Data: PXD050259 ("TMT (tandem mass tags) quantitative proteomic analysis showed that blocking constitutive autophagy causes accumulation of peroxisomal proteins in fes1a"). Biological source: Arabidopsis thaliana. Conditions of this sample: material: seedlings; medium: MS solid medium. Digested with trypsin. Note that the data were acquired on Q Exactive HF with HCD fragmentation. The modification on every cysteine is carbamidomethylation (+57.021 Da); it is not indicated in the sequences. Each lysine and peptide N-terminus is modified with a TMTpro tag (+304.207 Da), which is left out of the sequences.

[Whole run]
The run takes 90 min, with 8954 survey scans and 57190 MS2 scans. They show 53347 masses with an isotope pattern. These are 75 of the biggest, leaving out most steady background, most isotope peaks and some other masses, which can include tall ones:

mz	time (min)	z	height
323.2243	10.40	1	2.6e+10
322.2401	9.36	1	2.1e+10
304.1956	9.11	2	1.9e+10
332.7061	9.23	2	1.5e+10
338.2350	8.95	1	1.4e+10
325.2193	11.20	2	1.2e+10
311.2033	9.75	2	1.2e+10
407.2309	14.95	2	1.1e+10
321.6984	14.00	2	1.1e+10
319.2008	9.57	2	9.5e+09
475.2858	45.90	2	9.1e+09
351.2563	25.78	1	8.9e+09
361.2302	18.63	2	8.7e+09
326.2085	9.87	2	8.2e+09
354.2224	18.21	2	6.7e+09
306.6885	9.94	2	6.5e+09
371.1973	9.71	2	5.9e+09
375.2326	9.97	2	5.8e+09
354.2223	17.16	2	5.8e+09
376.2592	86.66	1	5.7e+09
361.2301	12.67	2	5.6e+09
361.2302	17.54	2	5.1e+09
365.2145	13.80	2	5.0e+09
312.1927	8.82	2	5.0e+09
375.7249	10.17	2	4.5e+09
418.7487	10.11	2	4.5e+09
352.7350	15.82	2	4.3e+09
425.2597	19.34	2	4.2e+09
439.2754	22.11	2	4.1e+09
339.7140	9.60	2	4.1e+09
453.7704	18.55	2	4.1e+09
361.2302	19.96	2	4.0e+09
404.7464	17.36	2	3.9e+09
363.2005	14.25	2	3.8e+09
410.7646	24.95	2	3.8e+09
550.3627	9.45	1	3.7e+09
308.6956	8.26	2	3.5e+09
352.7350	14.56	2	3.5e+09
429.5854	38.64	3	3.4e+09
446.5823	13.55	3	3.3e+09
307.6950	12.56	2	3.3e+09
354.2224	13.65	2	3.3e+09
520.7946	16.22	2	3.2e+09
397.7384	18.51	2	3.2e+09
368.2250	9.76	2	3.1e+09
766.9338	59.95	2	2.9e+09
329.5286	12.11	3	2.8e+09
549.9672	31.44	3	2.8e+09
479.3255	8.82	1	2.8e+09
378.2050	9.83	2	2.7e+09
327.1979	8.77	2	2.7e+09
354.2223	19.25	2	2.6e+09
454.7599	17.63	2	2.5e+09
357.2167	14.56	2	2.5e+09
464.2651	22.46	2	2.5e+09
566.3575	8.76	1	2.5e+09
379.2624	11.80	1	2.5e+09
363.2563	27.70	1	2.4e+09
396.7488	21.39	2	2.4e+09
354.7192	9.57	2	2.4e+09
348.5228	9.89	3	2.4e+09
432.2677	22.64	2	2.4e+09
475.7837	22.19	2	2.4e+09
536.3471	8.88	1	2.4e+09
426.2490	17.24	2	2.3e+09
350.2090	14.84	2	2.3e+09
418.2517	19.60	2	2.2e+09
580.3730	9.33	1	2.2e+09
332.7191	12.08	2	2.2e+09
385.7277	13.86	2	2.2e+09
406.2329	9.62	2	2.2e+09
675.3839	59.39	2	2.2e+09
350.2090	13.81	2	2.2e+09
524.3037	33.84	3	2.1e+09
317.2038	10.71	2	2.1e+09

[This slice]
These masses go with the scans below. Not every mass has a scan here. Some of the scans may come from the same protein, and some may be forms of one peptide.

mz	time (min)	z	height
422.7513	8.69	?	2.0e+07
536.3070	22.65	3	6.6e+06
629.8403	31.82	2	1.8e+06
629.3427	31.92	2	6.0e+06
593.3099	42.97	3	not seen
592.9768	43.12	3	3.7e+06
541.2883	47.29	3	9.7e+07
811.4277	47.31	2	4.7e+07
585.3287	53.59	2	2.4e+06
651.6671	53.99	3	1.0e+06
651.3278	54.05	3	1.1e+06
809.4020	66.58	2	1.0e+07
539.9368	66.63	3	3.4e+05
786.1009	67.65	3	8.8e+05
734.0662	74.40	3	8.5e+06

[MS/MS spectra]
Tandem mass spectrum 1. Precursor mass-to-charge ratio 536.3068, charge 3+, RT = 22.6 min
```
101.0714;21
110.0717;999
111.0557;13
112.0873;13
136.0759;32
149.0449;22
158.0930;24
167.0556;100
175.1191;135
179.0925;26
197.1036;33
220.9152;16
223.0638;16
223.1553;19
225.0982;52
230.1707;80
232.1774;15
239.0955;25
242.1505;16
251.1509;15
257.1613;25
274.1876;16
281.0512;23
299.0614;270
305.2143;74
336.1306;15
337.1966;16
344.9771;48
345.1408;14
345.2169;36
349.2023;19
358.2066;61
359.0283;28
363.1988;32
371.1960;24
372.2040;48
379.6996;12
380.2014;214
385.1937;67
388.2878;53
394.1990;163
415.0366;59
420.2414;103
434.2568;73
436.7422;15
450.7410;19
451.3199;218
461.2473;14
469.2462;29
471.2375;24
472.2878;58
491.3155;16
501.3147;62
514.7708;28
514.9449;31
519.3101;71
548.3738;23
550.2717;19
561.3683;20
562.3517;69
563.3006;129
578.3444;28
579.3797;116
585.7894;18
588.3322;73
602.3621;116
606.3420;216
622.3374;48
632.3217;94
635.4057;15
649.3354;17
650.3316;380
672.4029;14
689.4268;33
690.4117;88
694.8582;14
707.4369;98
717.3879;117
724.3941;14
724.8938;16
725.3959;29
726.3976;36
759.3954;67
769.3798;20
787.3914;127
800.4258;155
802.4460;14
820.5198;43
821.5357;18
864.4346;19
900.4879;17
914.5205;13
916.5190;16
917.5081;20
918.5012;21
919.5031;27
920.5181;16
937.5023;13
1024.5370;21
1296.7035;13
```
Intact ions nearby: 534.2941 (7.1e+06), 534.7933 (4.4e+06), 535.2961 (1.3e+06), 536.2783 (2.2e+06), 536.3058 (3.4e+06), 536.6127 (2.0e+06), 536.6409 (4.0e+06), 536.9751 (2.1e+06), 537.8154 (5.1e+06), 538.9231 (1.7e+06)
Putative IDs:
1. EESHIQQK (prob. 99%)
Source protein: ABC transporter D family member 1 (ABCD1, Q94FB9)
Peak labels:
  101.0714 imm Q
  110.0717 imm H
  197.1036 internal-SH-CO
  223.1553 internal-HI-CO
  225.0982 internal-SH
  242.1505 internal-IQ
  251.1509 internal-HI
  305.2143 whole tag
  385.1937 b4-H2O++
  394.1990 b4++
  434.2568 b1+
  450.7410 b5++
  451.3199 y1+
  514.7708 b6++
  561.3683 y2-H2O+
  562.3517 y2-NH3+
  563.3006 b2+
  579.3797 y2+
  622.3374 a3+
  632.3217 b3-H2O+
  650.3316 b3+
  689.4268 y3-H2O+
  690.4117 y3-NH3+
  707.4369 y3+
  759.3954 a4+
  769.3798 b4-H2O+
  787.3914 b4+
  820.5198 y4+

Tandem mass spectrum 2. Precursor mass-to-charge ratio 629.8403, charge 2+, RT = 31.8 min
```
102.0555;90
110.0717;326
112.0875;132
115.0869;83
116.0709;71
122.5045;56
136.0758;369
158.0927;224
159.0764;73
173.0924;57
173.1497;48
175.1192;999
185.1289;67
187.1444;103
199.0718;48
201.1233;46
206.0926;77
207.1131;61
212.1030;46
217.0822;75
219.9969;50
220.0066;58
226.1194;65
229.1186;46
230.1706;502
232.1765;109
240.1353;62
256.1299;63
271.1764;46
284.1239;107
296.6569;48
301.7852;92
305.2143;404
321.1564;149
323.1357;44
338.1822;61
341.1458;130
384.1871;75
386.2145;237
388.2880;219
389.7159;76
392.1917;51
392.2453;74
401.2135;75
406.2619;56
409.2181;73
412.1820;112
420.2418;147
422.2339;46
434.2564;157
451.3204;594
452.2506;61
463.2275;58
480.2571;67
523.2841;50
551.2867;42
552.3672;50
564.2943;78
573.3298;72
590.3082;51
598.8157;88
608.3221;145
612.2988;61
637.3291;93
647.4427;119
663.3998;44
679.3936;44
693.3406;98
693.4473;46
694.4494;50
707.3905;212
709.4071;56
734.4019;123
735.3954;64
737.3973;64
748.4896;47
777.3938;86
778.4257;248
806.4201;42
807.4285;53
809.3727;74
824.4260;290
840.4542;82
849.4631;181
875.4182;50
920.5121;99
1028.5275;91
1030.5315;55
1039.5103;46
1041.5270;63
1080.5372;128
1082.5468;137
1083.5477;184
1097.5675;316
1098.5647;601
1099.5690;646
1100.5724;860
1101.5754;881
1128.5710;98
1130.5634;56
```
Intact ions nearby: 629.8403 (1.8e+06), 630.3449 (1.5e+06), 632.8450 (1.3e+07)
Putative IDs:
1. ESSVAAAYR picked at isotope +1 (prob. 99%)
Source protein: Similarity to zinc metalloproteinase (Q9FKI1)
Peak labels:
  102.0555 imm E
  112.0875 imm R-NH3
  136.0758 imm Y
  158.0927 y1-NH3+
  175.1192 y1+
  305.2143 whole tag
  321.1564 y2-NH3+
  338.1822 y2+
  392.1917 y3-NH3+
  406.2619 a1+
  409.2181 y3+
  434.2564 b1+
  463.2275 y4-NH3+
  480.2571 y4+
  551.2867 y5+
  590.3082 b3-H2O+
  608.3221 b3+
  679.3936 a4+
  707.3905 b4+
  737.3973 y7+
  778.4257 b5+
  806.4201 y8-H2O+
  807.4285 y8-H2O+ M+1
  824.4260 y8+
  849.4631 b6+

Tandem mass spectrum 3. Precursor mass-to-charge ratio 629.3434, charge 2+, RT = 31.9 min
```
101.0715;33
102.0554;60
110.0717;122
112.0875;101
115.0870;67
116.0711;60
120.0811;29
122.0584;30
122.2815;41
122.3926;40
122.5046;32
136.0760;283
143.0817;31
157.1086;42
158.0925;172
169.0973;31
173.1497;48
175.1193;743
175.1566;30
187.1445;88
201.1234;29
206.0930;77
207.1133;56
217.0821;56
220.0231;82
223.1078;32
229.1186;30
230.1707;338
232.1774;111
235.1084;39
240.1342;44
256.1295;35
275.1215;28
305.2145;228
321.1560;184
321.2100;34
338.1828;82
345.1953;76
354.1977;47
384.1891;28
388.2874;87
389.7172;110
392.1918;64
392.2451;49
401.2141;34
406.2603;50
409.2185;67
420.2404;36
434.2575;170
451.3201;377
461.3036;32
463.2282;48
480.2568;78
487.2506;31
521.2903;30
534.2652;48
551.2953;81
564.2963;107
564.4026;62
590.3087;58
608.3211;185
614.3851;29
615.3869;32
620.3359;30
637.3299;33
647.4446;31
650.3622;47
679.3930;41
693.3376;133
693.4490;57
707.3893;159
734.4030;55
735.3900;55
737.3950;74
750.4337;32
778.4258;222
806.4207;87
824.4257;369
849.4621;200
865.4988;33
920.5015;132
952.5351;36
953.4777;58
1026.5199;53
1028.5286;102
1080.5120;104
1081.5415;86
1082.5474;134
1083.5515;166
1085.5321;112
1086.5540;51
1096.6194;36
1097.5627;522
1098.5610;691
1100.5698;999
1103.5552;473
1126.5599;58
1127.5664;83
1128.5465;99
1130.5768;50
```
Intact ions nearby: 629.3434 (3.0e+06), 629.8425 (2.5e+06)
Putative IDs:
1. ESSVAAAYR (prob. 99%)
Source protein: Similarity to zinc metalloproteinase (Q9FKI1)
Peak labels:
  102.0554 imm E
  112.0875 imm R-NH3
  136.0760 imm Y
  157.1086 y1-H2O+
  158.0925 y1-NH3+
  175.1193 y1+
  305.2145 whole tag
  321.1560 y2-NH3+
  338.1828 y2+
  392.1918 y3-NH3+
  406.2603 a1+
  409.2185 y3+
  434.2575 b1+
  463.2282 y4-NH3+
  480.2568 y4+
  521.2903 b2+
  534.2652 y5-NH3+
  551.2953 y5+
  590.3087 b3-H2O+
  608.3211 b3+
  620.3359 precursor-H2O++
  650.3622 y6+
  679.3930 a4+
  707.3893 b4+
  737.3950 y7+
  750.4337 a5+
  778.4258 b5+
  806.4207 y8-H2O+
  824.4257 y8+
  849.4621 b6+
  920.5015 b7+

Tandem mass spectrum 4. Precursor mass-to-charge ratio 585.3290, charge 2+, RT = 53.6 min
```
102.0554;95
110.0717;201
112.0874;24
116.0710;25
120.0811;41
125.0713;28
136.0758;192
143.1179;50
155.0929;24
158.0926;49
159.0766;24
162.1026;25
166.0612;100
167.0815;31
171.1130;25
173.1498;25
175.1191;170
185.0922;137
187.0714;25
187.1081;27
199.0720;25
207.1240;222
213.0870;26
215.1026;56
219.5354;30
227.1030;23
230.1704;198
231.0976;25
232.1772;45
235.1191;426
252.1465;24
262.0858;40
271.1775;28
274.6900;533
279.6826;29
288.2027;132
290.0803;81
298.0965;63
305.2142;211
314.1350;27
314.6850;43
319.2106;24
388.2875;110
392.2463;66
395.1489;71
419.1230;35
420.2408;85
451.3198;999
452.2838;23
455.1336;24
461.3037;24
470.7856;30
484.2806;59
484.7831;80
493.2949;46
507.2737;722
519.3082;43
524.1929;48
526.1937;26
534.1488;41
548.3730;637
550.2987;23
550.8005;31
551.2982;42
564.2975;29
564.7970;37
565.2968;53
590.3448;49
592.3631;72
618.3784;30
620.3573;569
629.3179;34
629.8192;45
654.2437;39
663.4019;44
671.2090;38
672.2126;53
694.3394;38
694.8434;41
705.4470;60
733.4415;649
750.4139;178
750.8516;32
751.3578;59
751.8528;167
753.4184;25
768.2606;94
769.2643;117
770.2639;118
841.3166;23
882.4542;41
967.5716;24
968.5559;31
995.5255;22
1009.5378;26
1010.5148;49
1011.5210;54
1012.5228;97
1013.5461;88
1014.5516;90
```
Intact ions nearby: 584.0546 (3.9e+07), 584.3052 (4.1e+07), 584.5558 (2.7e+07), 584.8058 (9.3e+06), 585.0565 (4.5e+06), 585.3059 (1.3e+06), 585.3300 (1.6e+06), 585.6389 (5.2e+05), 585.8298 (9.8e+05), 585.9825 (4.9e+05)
Putative IDs:
1. DLGYELR (prob. 90%)
Source protein: Similarity to zinc metalloproteinase (Q9FKI1)
Peak labels:
  102.0554 imm E
  112.0874 imm R-NH3
  136.0758 imm Y
  158.0926 y1-NH3+
  175.1191 y1+
  271.1775 y2-NH3+
  288.2027 y2+
  305.2142 whole tag
  392.2463 a1+
  420.2408 b1+
  590.3448 b3+
  750.4139 y6+
  753.4184 b4+
  882.4542 b5+
  995.5255 b6+

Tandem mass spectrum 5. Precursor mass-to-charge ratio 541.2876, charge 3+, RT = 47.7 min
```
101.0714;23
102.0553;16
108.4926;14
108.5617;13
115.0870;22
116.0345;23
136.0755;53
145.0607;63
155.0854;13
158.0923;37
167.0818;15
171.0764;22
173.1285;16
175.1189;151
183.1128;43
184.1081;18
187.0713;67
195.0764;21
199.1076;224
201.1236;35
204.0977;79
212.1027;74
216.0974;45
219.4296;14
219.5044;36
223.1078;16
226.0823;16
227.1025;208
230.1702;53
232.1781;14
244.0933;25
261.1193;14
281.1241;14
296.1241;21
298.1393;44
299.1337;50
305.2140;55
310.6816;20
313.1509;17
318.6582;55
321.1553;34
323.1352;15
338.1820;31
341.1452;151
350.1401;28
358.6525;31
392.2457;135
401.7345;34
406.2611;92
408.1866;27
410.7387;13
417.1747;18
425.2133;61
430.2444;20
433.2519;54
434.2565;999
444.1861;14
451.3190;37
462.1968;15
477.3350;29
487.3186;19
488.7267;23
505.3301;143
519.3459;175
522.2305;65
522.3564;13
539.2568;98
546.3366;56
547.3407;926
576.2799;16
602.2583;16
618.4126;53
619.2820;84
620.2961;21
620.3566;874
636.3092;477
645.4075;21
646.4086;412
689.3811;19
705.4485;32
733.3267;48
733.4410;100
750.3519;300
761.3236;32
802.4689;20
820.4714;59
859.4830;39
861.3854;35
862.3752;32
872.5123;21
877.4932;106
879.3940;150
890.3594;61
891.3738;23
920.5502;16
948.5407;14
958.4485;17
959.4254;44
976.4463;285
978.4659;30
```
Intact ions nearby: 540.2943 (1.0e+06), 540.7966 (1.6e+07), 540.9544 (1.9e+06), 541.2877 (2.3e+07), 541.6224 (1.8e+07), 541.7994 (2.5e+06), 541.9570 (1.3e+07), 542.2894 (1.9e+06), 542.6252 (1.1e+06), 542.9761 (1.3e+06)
Putative IDs:
1. EIVPENPNSYR (prob. 99%)
Source protein: Large ribosomal subunit protein bL27c (RPL27, Q9FLN4)
Peak labels:
  102.0553 imm E
  136.0755 imm Y
  158.0923 y1-NH3+
  175.1189 y1+
  184.1081 internal-NP-CO
  199.1076 internal-PE-CO
  212.1027 internal-NP
  216.0974 internal-EN-CO
  226.0823 internal-EN-H2O
  227.1025 internal-PE
  244.0933 internal-EN
  281.1241 internal-PNS-H2O
  299.1337 internal-PNS
  305.2140 whole tag
  318.6582 y5++
  321.1553 y2-NH3+
  323.1352 internal-PEN-H2O
  338.1820 y2+
  341.1452 internal-PEN
  406.2611 a1+
  408.1866 y3-NH3+
  425.2133 y3+
  434.2565 b1+
  462.1968 internal-PNSY
  488.7267 y8++
  519.3459 a2+
  522.2305 y4-NH3+
  539.2568 y4+
  547.3407 b2+
  618.4126 a3+
  619.2820 y5-NH3+
  636.3092 y5+
  646.4086 b3+
  733.3267 y6-NH3+
  750.3519 y6+
  861.3854 y7-H2O+
  862.3752 y7-NH3+
  879.3940 y7+
  959.4254 y8-NH3+
  976.4463 y8+

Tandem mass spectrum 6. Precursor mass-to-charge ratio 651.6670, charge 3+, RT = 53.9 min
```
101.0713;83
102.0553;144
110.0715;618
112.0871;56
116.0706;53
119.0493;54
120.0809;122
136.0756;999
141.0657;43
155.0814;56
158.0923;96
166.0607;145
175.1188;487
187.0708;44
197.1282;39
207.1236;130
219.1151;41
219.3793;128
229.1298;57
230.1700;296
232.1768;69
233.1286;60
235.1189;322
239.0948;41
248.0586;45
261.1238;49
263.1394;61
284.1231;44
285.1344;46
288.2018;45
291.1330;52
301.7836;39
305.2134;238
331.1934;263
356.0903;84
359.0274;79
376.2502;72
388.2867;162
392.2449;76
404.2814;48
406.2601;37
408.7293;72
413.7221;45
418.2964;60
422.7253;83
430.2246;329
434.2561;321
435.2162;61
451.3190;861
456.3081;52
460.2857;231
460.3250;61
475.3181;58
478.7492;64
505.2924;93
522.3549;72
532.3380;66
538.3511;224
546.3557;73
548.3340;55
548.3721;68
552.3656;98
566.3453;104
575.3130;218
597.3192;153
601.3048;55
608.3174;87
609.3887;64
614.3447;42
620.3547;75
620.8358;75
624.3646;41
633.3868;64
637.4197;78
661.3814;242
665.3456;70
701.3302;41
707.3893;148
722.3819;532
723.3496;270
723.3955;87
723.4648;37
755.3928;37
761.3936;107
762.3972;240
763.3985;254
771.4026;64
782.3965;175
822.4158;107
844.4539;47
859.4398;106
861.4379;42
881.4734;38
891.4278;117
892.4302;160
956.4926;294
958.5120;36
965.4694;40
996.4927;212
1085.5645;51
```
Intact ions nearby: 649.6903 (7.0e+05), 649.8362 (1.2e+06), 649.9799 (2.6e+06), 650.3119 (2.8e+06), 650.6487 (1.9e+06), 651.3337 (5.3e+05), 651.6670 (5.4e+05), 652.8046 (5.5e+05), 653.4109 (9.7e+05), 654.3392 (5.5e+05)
Putative IDs:
1. EYQGVDPHFDTIAR picked at isotope +1 (prob. 99%)
Source protein: AUGMIN subunit 4 (AUG4, Q8GYM3)
Peak labels:
  101.0713 imm Q
  102.0553 imm E
  110.0715 imm H
  112.0871 imm R-NH3
  120.0809 imm F
  136.0756 imm Y
  158.0923 y1-NH3+
  175.1188 y1+
  229.1298 y2-NH3+
  305.2134 whole tag
  406.2601 a1+
  430.2246 y7++
  434.2561 b1+
  460.2857 y4+
  478.7492 y8++
  575.3130 y5+
  597.3192 b2+
  722.3819 y6+
  782.3965 b4+
  859.4398 y7+
  881.4734 b5+
  956.4926 y8+
  996.4927 b6+

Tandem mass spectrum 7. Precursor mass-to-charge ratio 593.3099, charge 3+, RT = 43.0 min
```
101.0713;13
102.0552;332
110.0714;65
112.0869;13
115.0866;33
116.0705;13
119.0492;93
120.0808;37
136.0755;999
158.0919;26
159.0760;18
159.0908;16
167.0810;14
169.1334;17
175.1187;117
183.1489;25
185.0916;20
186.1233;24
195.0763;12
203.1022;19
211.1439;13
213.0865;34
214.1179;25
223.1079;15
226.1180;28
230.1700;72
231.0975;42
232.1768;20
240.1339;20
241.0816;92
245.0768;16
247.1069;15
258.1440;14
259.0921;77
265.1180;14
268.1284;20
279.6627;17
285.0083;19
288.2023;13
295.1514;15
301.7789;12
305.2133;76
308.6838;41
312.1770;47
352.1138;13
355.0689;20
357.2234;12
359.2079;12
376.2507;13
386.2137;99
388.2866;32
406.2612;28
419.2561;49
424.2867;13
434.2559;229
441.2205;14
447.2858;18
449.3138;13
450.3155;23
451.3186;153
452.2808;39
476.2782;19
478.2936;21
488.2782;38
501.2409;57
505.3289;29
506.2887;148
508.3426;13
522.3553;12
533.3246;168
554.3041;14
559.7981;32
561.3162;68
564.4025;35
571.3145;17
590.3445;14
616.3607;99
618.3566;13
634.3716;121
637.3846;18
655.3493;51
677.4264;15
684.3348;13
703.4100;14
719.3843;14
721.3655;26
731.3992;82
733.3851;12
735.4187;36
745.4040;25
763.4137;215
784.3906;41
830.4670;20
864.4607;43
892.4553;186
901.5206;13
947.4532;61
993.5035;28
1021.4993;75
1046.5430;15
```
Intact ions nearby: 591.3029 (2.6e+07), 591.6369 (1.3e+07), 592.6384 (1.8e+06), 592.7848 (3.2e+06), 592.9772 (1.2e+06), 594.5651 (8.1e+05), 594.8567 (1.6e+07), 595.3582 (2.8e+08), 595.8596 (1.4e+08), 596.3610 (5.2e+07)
Putative IDs:
1. NSPQVYETLEHR picked at isotope +1 (prob. 99%)
Source protein: AUGMIN subunit 4 (AUG4, Q8GYM3)
Peak labels:
  101.0713 imm Q
  102.0552 imm E
  110.0714 imm H
  112.0869 imm R-NH3
  136.0755 imm Y
  158.0919 y1-NH3+
  175.1187 y1+
  295.1514 y2-NH3+
  305.2133 whole tag
  312.1770 y2+
  419.2561 b1+
  441.2205 y3+
  478.2936 a2+
  488.2782 b2-H2O+
  506.2887 b2+
  554.3041 y4+
  655.3493 y5+
  731.3992 b4+
  784.3906 y6+
  830.4670 b5+
  947.4532 y7+

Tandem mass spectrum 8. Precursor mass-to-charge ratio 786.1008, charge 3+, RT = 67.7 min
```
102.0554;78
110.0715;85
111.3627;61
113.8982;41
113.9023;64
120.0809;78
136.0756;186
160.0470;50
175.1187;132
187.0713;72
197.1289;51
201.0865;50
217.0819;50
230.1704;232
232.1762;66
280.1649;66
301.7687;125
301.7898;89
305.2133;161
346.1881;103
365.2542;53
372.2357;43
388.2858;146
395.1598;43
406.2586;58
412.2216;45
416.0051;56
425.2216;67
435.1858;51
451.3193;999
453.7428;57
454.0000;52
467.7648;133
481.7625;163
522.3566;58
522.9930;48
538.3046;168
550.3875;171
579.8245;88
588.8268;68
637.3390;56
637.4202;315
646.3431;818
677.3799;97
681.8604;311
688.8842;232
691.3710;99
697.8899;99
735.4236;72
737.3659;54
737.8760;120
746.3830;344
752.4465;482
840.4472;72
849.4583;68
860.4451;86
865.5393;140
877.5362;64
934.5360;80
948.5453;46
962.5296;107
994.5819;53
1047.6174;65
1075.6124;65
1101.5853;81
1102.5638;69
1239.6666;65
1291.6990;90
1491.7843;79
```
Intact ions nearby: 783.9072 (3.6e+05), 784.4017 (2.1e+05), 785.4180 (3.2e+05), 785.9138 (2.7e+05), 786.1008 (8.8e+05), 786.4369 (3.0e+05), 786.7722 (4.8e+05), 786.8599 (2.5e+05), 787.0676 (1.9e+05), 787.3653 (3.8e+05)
Putative IDs:
1. RDDSALLTDAEIDSVK (prob. 99%)
Source protein: ABC transporter D family member 1 (ABCD1, Q94FB9)
Peak labels:
  102.0554 imm E
  187.0713 internal-DA
  201.0865 internal-AE
  217.0819 internal-TD
  280.1649 b2-NH3++
  305.2133 whole tag
  346.1881 b3++
  425.2216 b5++
  451.3193 y1+
  481.7625 b6++
  538.3046 b7++
  550.3875 y2+
  579.8245 b8-H2O++
  588.8268 b8++
  637.3390 b9-H2O++
  637.4202 y3+
  646.3431 b9++
  681.8604 b10++
  688.8842 y10-H2O++
  691.3710 b3+
  697.8899 y10++
  735.4236 y4-NH3+
  737.3659 b11-H2O++
  737.8760 b11-NH3++
  746.3830 b11++
  752.4465 y4+
  860.4451 b13++
  865.5393 y5+
  962.5296 b6+
  994.5819 y6+
  1047.6174 y7-H2O+
  1075.6124 b7+
  1291.6990 b9+
  1491.7843 b11+

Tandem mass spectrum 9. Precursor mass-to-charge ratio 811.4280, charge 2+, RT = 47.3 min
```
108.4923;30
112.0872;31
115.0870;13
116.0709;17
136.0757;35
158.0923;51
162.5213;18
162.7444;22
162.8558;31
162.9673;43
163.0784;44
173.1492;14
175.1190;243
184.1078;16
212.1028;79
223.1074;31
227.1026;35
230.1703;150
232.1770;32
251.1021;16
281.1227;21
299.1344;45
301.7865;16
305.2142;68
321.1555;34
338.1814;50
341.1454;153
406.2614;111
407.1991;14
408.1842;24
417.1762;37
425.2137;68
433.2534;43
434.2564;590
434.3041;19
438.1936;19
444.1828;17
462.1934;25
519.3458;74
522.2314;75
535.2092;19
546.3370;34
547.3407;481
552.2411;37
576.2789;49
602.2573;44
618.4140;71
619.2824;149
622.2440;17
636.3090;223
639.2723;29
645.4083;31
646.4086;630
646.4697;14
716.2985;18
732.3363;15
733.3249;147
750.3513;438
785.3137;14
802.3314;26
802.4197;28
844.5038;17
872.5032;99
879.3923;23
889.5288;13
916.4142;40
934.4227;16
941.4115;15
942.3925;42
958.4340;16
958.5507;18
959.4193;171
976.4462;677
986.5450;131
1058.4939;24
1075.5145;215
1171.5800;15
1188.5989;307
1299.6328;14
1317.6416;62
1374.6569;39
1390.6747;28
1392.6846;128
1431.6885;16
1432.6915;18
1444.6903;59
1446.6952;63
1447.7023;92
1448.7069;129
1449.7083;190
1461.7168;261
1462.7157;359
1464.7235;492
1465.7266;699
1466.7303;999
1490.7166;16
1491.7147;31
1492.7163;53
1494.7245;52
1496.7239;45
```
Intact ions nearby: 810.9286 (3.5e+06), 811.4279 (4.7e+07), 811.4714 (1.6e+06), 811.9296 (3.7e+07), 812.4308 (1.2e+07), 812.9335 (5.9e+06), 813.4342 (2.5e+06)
The same neutral mass as scan 5, in a different charge state and at about the same time. The peaks in common include that scan's b3+, y1+, y2+, y3+, y5+, y6+, y7+ and y8+.
Putative IDs:
1. EIVPENPNSYR (prob. 99%)
Source protein: Large ribosomal subunit protein bL27c (RPL27, Q9FLN4)
Peak labels:
  112.0872 imm R-NH3
  136.0757 imm Y
  158.0923 y1-NH3+
  175.1190 y1+
  184.1078 internal-NP-CO
  212.1028 internal-NP
  223.1074 internal-SY-CO
  227.1026 internal-PE
  251.1021 internal-SY
  281.1227 internal-PNS-H2O
  299.1344 internal-PNS
  305.2142 whole tag
  321.1555 y2-NH3+
  338.1814 y2+
  341.1454 internal-PEN
  406.2614 a1+
  407.1991 y3-H2O+
  408.1842 y3-NH3+
  425.2137 y3+
  434.2564 b1+
  519.3458 a2+
  522.2314 y4-NH3+
  547.3407 b2+
  552.2411 internal-PENPN
  618.4140 a3+
  619.2824 y5-NH3+
  636.3090 y5+
  639.2723 internal-PENPNS
  646.4086 b3+
  732.3363 y6-H2O+
  733.3249 y6-NH3+
  750.3513 y6+
  802.4197 precursor-H2O++
  844.5038 a5+
  872.5032 b5+
  879.3923 y7+
  958.4340 y8-H2O+
  958.5507 a6+
  959.4193 y8-NH3+
  976.4462 y8+
  986.5450 b6+
  1058.4939 y9-NH3+
  1075.5145 y9+
  1171.5800 y10-NH3+
  1188.5989 y10+

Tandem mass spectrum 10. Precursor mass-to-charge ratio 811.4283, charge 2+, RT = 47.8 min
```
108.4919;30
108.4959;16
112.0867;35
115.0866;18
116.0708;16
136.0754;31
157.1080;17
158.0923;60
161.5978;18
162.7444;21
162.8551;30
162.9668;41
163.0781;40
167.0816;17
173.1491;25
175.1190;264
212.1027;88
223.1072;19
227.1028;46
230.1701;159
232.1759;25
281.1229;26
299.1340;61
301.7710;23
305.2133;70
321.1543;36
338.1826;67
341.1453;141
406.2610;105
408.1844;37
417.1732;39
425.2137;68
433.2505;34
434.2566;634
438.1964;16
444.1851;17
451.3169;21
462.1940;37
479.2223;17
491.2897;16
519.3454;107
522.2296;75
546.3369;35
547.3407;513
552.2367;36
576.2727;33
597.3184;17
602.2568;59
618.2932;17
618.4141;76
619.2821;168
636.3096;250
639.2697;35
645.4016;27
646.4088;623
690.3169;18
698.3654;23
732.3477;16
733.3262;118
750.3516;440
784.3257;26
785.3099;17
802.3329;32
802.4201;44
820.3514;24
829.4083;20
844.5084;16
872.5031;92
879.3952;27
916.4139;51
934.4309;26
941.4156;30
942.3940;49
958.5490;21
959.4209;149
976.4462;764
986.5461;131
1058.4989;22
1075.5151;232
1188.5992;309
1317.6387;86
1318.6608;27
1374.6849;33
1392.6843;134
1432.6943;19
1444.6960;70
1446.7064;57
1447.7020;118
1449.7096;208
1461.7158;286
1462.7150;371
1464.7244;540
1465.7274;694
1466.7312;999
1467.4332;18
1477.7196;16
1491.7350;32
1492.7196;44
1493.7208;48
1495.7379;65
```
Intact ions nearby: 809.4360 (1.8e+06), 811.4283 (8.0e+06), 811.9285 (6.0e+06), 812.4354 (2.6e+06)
Same precursor as scan 9. Recurring here: scan 9's y2+, y3+, y5+, y6+, y7+, y8+, y9+ and y10+.
Putative IDs:
1. EIVPENPNSYR (prob. 99%)
Source protein: Large ribosomal subunit protein bL27c (RPL27, Q9FLN4)
Peak labels:
  112.0867 imm R-NH3
  136.0754 imm Y
  157.1080 y1-H2O+
  158.0923 y1-NH3+
  175.1190 y1+
  212.1027 internal-NP
  227.1028 internal-PE
  281.1229 internal-PNS-H2O
  299.1340 internal-PNS
  305.2133 whole tag
  321.1543 y2-NH3+
  338.1826 y2+
  341.1453 internal-PEN
  406.2610 a1+
  408.1844 y3-NH3+
  425.2137 y3+
  434.2566 b1+
  438.1964 internal-PENP
  519.3454 a2+
  522.2296 y4-NH3+
  547.3407 b2+
  552.2367 internal-PENPN
  618.2932 y5-H2O+
  618.4141 a3+
  619.2821 y5-NH3+
  636.3096 y5+
  639.2697 internal-PENPNS
  646.4088 b3+
  732.3477 y6-H2O+
  733.3262 y6-NH3+
  750.3516 y6+
  802.4201 precursor-H2O++
  844.5084 a5+
  872.5031 b5+
  879.3952 y7+
  958.5490 a6+
  959.4209 y8-NH3+
  976.4462 y8+
  986.5461 b6+
  1075.5151 y9+
  1188.5992 y10+

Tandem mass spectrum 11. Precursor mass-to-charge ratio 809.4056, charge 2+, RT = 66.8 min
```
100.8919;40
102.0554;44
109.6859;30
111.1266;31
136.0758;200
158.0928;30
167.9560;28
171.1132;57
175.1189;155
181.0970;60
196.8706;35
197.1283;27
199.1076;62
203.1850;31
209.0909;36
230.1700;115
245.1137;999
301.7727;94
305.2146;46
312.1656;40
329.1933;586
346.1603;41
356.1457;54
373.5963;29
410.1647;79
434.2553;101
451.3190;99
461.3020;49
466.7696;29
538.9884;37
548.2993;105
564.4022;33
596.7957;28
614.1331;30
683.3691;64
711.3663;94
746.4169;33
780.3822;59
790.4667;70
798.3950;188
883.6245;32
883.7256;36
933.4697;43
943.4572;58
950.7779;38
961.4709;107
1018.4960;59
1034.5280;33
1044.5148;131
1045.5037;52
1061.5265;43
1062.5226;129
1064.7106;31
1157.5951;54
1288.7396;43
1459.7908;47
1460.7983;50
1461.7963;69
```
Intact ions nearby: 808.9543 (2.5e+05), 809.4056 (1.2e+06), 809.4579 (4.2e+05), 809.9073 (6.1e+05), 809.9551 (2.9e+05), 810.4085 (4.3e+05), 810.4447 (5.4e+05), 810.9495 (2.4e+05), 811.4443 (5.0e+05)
Putative IDs:
1. ENYSYTLPTPE (prob. 99%)
Source protein: Large ribosomal subunit protein bL27c (RPL27, Q9FLN4)
Peak labels:
  102.0554 imm E
  136.0758 imm Y
  171.1132 internal-PT-CO
  181.0970 internal-PT-H2O
  199.1076 internal-PT
  245.1137 y2+
  305.2146 whole tag
  346.1603 y3+
  434.2553 b1+
  548.2993 b2+
  683.3691 a3+
  711.3663 b3+
  780.3822 b4-H2O+
  798.3950 b4+
  933.4697 a5+
  943.4572 b5-H2O+
  961.4709 b5+
  1044.5148 b6-H2O+
  1062.5226 b6+
  1157.5951 b7-H2O+

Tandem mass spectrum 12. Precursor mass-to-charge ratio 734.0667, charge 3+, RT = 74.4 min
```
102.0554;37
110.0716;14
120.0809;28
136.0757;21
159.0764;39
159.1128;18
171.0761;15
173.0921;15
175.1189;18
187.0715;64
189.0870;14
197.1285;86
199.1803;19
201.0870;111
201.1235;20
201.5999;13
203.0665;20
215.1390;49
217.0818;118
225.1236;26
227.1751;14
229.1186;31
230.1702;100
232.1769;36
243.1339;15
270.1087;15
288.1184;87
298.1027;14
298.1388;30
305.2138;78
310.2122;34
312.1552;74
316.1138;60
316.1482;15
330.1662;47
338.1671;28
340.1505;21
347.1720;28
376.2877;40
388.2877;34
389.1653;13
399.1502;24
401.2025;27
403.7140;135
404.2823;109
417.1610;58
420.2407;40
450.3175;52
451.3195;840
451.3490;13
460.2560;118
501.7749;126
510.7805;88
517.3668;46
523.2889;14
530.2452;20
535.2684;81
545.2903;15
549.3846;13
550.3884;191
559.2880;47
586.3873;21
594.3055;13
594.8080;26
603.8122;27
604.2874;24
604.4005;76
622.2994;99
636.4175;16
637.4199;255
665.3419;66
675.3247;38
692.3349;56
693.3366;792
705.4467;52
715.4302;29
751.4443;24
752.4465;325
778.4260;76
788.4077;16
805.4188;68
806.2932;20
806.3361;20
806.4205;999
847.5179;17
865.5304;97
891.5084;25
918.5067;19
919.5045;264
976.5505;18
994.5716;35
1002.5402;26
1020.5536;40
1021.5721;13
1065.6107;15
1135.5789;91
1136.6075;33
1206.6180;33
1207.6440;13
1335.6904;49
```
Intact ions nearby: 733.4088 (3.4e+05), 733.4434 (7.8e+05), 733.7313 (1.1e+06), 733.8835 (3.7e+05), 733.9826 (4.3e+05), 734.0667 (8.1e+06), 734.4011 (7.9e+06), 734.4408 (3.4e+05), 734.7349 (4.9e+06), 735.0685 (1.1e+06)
Against scan 8, the neutral mass is about 156.10 Da lighter. The peaks in common include scan 8's y1+, y2+, y3+, y4+, y5+ and y6+. Shifted by that mass: scan 8's b3+ to 535.2684 (b2+ here), b6+ to 806.4205 (b5+ here), b7+ to 919.5045 (b6+ here), b9+ to 1135.5789 (b8+ here).
Putative IDs:
1. DDSALLTDAEIDSVK (prob. 99%)
Source protein: ABC transporter D family member 1 (ABCD1, Q94FB9)
Peak labels:
  102.0554 imm E
  159.0764 internal-SA
  173.0921 internal-AE-CO
  187.0715 internal-DA
  189.0870 internal-TD-CO
  197.1285 internal-LT-H2O
  199.1803 internal-LL-CO
  201.0870 internal-AE
  201.1235 internal-ID-CO
  203.0665 internal-DS
  215.1390 internal-LT
  217.0818 internal-TD
  225.1236 internal-EI-H2O
  227.1751 internal-LL
  229.1186 internal-ID
  243.1339 internal-EI
  270.1087 internal-TDA-H2O
  288.1184 internal-TDA
  298.1027 internal-DAE-H2O
  298.1388 internal-IDS-H2O
  305.2138 whole tag
  312.1552 internal-LTD-H2O
  316.1138 internal-DAE
  316.1482 internal-IDS
  330.1662 internal-LTD
  401.2025 internal-LTDA
  417.1610 internal-TDAE
  420.2407 b1+
  451.3195 y1+
  535.2684 b2+
  550.3884 y2+
  594.3055 a3+
  604.2874 b3-H2O+
  622.2994 b3+
  637.4199 y3+
  665.3419 a4+
  675.3247 b4-H2O+
  693.3366 b4+
  752.4465 y4+
  778.4260 a5+
  788.4077 b5-H2O+
  806.4205 b5+
  847.5179 y5-H2O+
  865.5304 y5+
  891.5084 a6+
  919.5045 b6+
  994.5716 y6+
  1002.5402 b7-H2O+
  1020.5536 b7+
  1065.6107 y7+
  1135.5789 b8+
  1206.6180 b9+

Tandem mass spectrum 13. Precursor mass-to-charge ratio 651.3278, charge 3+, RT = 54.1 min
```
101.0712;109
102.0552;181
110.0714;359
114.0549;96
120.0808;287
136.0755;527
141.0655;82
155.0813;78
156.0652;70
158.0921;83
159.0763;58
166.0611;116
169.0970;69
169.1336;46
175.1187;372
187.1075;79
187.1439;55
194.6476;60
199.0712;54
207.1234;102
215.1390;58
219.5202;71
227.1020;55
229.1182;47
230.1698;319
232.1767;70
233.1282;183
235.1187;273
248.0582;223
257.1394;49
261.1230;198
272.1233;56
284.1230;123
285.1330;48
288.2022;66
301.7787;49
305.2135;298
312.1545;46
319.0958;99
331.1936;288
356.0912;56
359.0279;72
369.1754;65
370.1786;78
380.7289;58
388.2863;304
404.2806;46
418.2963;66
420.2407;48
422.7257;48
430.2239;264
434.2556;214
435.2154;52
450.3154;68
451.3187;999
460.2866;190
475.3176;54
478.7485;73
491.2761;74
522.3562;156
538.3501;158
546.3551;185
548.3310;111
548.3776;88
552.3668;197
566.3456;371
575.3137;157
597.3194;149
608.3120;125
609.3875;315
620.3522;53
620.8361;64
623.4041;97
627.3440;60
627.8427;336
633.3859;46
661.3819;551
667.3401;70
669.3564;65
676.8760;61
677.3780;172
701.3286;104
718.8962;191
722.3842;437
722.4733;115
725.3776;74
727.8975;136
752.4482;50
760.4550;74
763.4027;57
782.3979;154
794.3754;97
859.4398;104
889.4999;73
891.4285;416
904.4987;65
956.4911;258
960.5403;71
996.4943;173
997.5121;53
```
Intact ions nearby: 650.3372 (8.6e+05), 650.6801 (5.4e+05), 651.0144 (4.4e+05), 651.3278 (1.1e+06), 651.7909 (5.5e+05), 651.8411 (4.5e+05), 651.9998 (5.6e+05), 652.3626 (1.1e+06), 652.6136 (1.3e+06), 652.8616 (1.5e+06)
Putative IDs:
1. EYQGVDPHFDTIAR (prob. 90%)
Source protein: AUGMIN subunit 4 (AUG4, Q8GYM3)
Peak labels:
  101.0712 imm Q
  102.0552 imm E
  110.0714 imm H
  120.0808 imm F
  136.0755 imm Y
  158.0921 y1-NH3+
  175.1187 y1+
  272.1233 internal-GVD
  305.2135 whole tag
  312.1545 internal-VDP
  369.1754 internal-GVDP
  430.2239 y7++
  434.2556 b1+
  460.2866 y4+
  478.7485 y8++
  575.3137 y5+
  597.3194 b2+
  722.3842 y6+
  725.3776 b3+
  782.3979 b4+
  859.4398 y7+
  956.4911 y8+
  996.4943 b6+

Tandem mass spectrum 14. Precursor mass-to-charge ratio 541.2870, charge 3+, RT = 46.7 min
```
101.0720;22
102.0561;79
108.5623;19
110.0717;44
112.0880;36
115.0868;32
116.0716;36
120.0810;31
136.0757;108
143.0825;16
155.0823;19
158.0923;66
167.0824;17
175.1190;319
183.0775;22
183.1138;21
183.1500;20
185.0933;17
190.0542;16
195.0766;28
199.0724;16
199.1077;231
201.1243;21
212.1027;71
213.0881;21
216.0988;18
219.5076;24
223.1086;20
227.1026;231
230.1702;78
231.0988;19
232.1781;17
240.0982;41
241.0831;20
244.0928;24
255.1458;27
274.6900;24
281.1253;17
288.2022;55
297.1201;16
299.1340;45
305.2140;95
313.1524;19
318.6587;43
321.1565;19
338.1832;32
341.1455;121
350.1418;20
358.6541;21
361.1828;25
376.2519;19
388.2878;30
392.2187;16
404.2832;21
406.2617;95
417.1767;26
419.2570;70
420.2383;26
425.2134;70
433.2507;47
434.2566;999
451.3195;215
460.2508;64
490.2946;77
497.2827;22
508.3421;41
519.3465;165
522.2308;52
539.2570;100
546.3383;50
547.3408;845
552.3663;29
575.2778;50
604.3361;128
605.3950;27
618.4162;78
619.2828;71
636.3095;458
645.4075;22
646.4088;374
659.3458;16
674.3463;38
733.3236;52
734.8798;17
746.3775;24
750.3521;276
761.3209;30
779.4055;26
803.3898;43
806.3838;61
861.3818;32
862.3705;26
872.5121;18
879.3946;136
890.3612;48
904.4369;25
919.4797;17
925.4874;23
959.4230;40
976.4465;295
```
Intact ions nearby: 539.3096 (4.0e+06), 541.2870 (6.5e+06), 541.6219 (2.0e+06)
Same precursor as scan 5. Recurring here: scan 5's y2+, y3+, y4+, y5+, y5++, y6+, y7+ and y8+.
Putative IDs:
1. EIVPENPNSYR (prob. 99%)
Source protein: Large ribosomal subunit protein bL27c (RPL27, Q9FLN4)
Peak labels:
  102.0561 imm E
  112.0880 imm R-NH3
  136.0757 imm Y
  158.0923 y1-NH3+
  175.1190 y1+
  199.1077 internal-PE-CO
  212.1027 internal-NP
  216.0988 internal-EN-CO
  227.1026 internal-PE
  244.0928 internal-EN
  281.1253 internal-PNS-H2O
  299.1340 internal-PNS
  305.2140 whole tag
  318.6587 y5++
  321.1565 y2-NH3+
  338.1832 y2+
  341.1455 internal-PEN
  406.2617 a1+
  425.2134 y3+
  434.2566 b1+
  519.3465 a2+
  522.2308 y4-NH3+
  539.2570 y4+
  547.3408 b2+
  618.4162 a3+
  619.2828 y5-NH3+
  636.3095 y5+
  646.4088 b3+
  733.3236 y6-NH3+
  750.3521 y6+
  861.3818 y7-H2O+
  862.3705 y7-NH3+
  872.5121 b5+
  879.3946 y7+
  959.4230 y8-NH3+
  976.4465 y8+

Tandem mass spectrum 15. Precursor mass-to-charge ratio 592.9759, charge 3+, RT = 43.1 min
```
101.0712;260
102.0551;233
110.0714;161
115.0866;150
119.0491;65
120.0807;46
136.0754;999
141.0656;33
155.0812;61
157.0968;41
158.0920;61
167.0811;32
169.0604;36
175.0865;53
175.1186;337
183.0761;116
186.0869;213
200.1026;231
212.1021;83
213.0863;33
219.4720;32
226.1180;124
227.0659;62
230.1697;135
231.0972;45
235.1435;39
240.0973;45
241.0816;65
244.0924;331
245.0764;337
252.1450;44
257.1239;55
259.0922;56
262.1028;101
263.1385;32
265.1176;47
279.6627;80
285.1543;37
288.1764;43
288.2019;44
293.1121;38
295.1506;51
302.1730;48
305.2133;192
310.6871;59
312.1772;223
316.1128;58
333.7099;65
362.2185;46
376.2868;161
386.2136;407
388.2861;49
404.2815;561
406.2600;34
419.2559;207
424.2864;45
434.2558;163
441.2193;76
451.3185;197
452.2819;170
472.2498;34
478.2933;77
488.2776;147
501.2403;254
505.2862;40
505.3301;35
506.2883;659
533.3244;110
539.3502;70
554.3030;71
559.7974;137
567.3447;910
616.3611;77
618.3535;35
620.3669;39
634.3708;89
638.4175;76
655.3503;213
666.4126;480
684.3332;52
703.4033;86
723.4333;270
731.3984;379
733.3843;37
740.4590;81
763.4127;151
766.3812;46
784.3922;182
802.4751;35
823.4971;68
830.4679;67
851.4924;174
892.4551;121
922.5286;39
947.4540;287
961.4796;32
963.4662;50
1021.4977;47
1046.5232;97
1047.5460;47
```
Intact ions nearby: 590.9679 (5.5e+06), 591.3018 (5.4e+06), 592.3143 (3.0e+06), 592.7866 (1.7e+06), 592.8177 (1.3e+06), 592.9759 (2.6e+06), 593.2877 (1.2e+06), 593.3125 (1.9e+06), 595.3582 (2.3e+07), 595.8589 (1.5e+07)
Putative IDs:
1. NSPQVYETLEHR (prob. 99%)
Source protein: AUGMIN subunit 4 (AUG4, Q8GYM3)
Peak labels:
  101.0712 imm Q
  102.0551 imm E
  110.0714 imm H
  136.0754 imm Y
  158.0920 y1-NH3+
  175.1186 y1+
  295.1506 y2-NH3+
  305.2133 whole tag
  312.1772 y2+
  419.2559 b1+
  441.2193 y3+
  478.2933 a2+
  488.2776 b2-H2O+
  506.2883 b2+
  554.3030 y4+
  655.3503 y5+
  703.4033 a4+
  731.3984 b4+
  766.3812 y6-H2O+
  784.3922 y6+
  802.4751 a5+
  830.4679 b5+
  947.4540 y7+
  1046.5232 y8+

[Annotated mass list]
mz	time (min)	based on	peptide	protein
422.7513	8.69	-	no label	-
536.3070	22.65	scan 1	EESHIQQK	ABCD1
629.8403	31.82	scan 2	ESSVAAAYR picked at isotope +1	Similarity to zinc metalloproteinase (Q9FKI1)
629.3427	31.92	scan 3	ESSVAAAYR	Similarity to zinc metalloproteinase (Q9FKI1)
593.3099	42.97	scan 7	NSPQVYETLEHR picked at isotope +1	AUG4
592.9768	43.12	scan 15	NSPQVYETLEHR	AUG4
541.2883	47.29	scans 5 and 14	EIVPENPNSYR	RPL27
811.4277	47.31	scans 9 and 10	EIVPENPNSYR	RPL27
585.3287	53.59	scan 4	DLGYELR	Similarity to zinc metalloproteinase (Q9FKI1)
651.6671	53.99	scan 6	EYQGVDPHFDTIAR picked at isotope +1	AUG4
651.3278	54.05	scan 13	EYQGVDPHFDTIAR	AUG4
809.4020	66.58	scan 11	ENYSYTLPTPE	RPL27
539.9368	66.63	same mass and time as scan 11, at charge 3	ENYSYTLPTPE	RPL27
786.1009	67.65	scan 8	RDDSALLTDAEIDSVK	ABCD1
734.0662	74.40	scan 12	DDSALLTDAEIDSVK	ABCD1

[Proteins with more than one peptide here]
- Scans 1, 8 and 12: 3 peptides of ABC transporter D family member 1 (ABCD1, Q94FB9). These scans cover residues 311-318 and 662-677 of its 1337 residues.
- Scans 2, 3 and 4: 2 peptides of Similarity to zinc metalloproteinase (Q9FKI1). These scans cover residues 36-42 and 319-327 of its 764 residues.
- Scans 5, 9, 10, 11 and 14: 2 peptides of Large ribosomal subunit protein bL27c (RPL27, Q9FLN4). These scans cover residues 142-152 and 171-181 of its 198 residues.
- Scans 6, 7, 13 and 15: 2 peptides of AUGMIN subunit 4 (AUG4, Q8GYM3). These scans cover residues 100-111 and 383-396 of its 423 residues.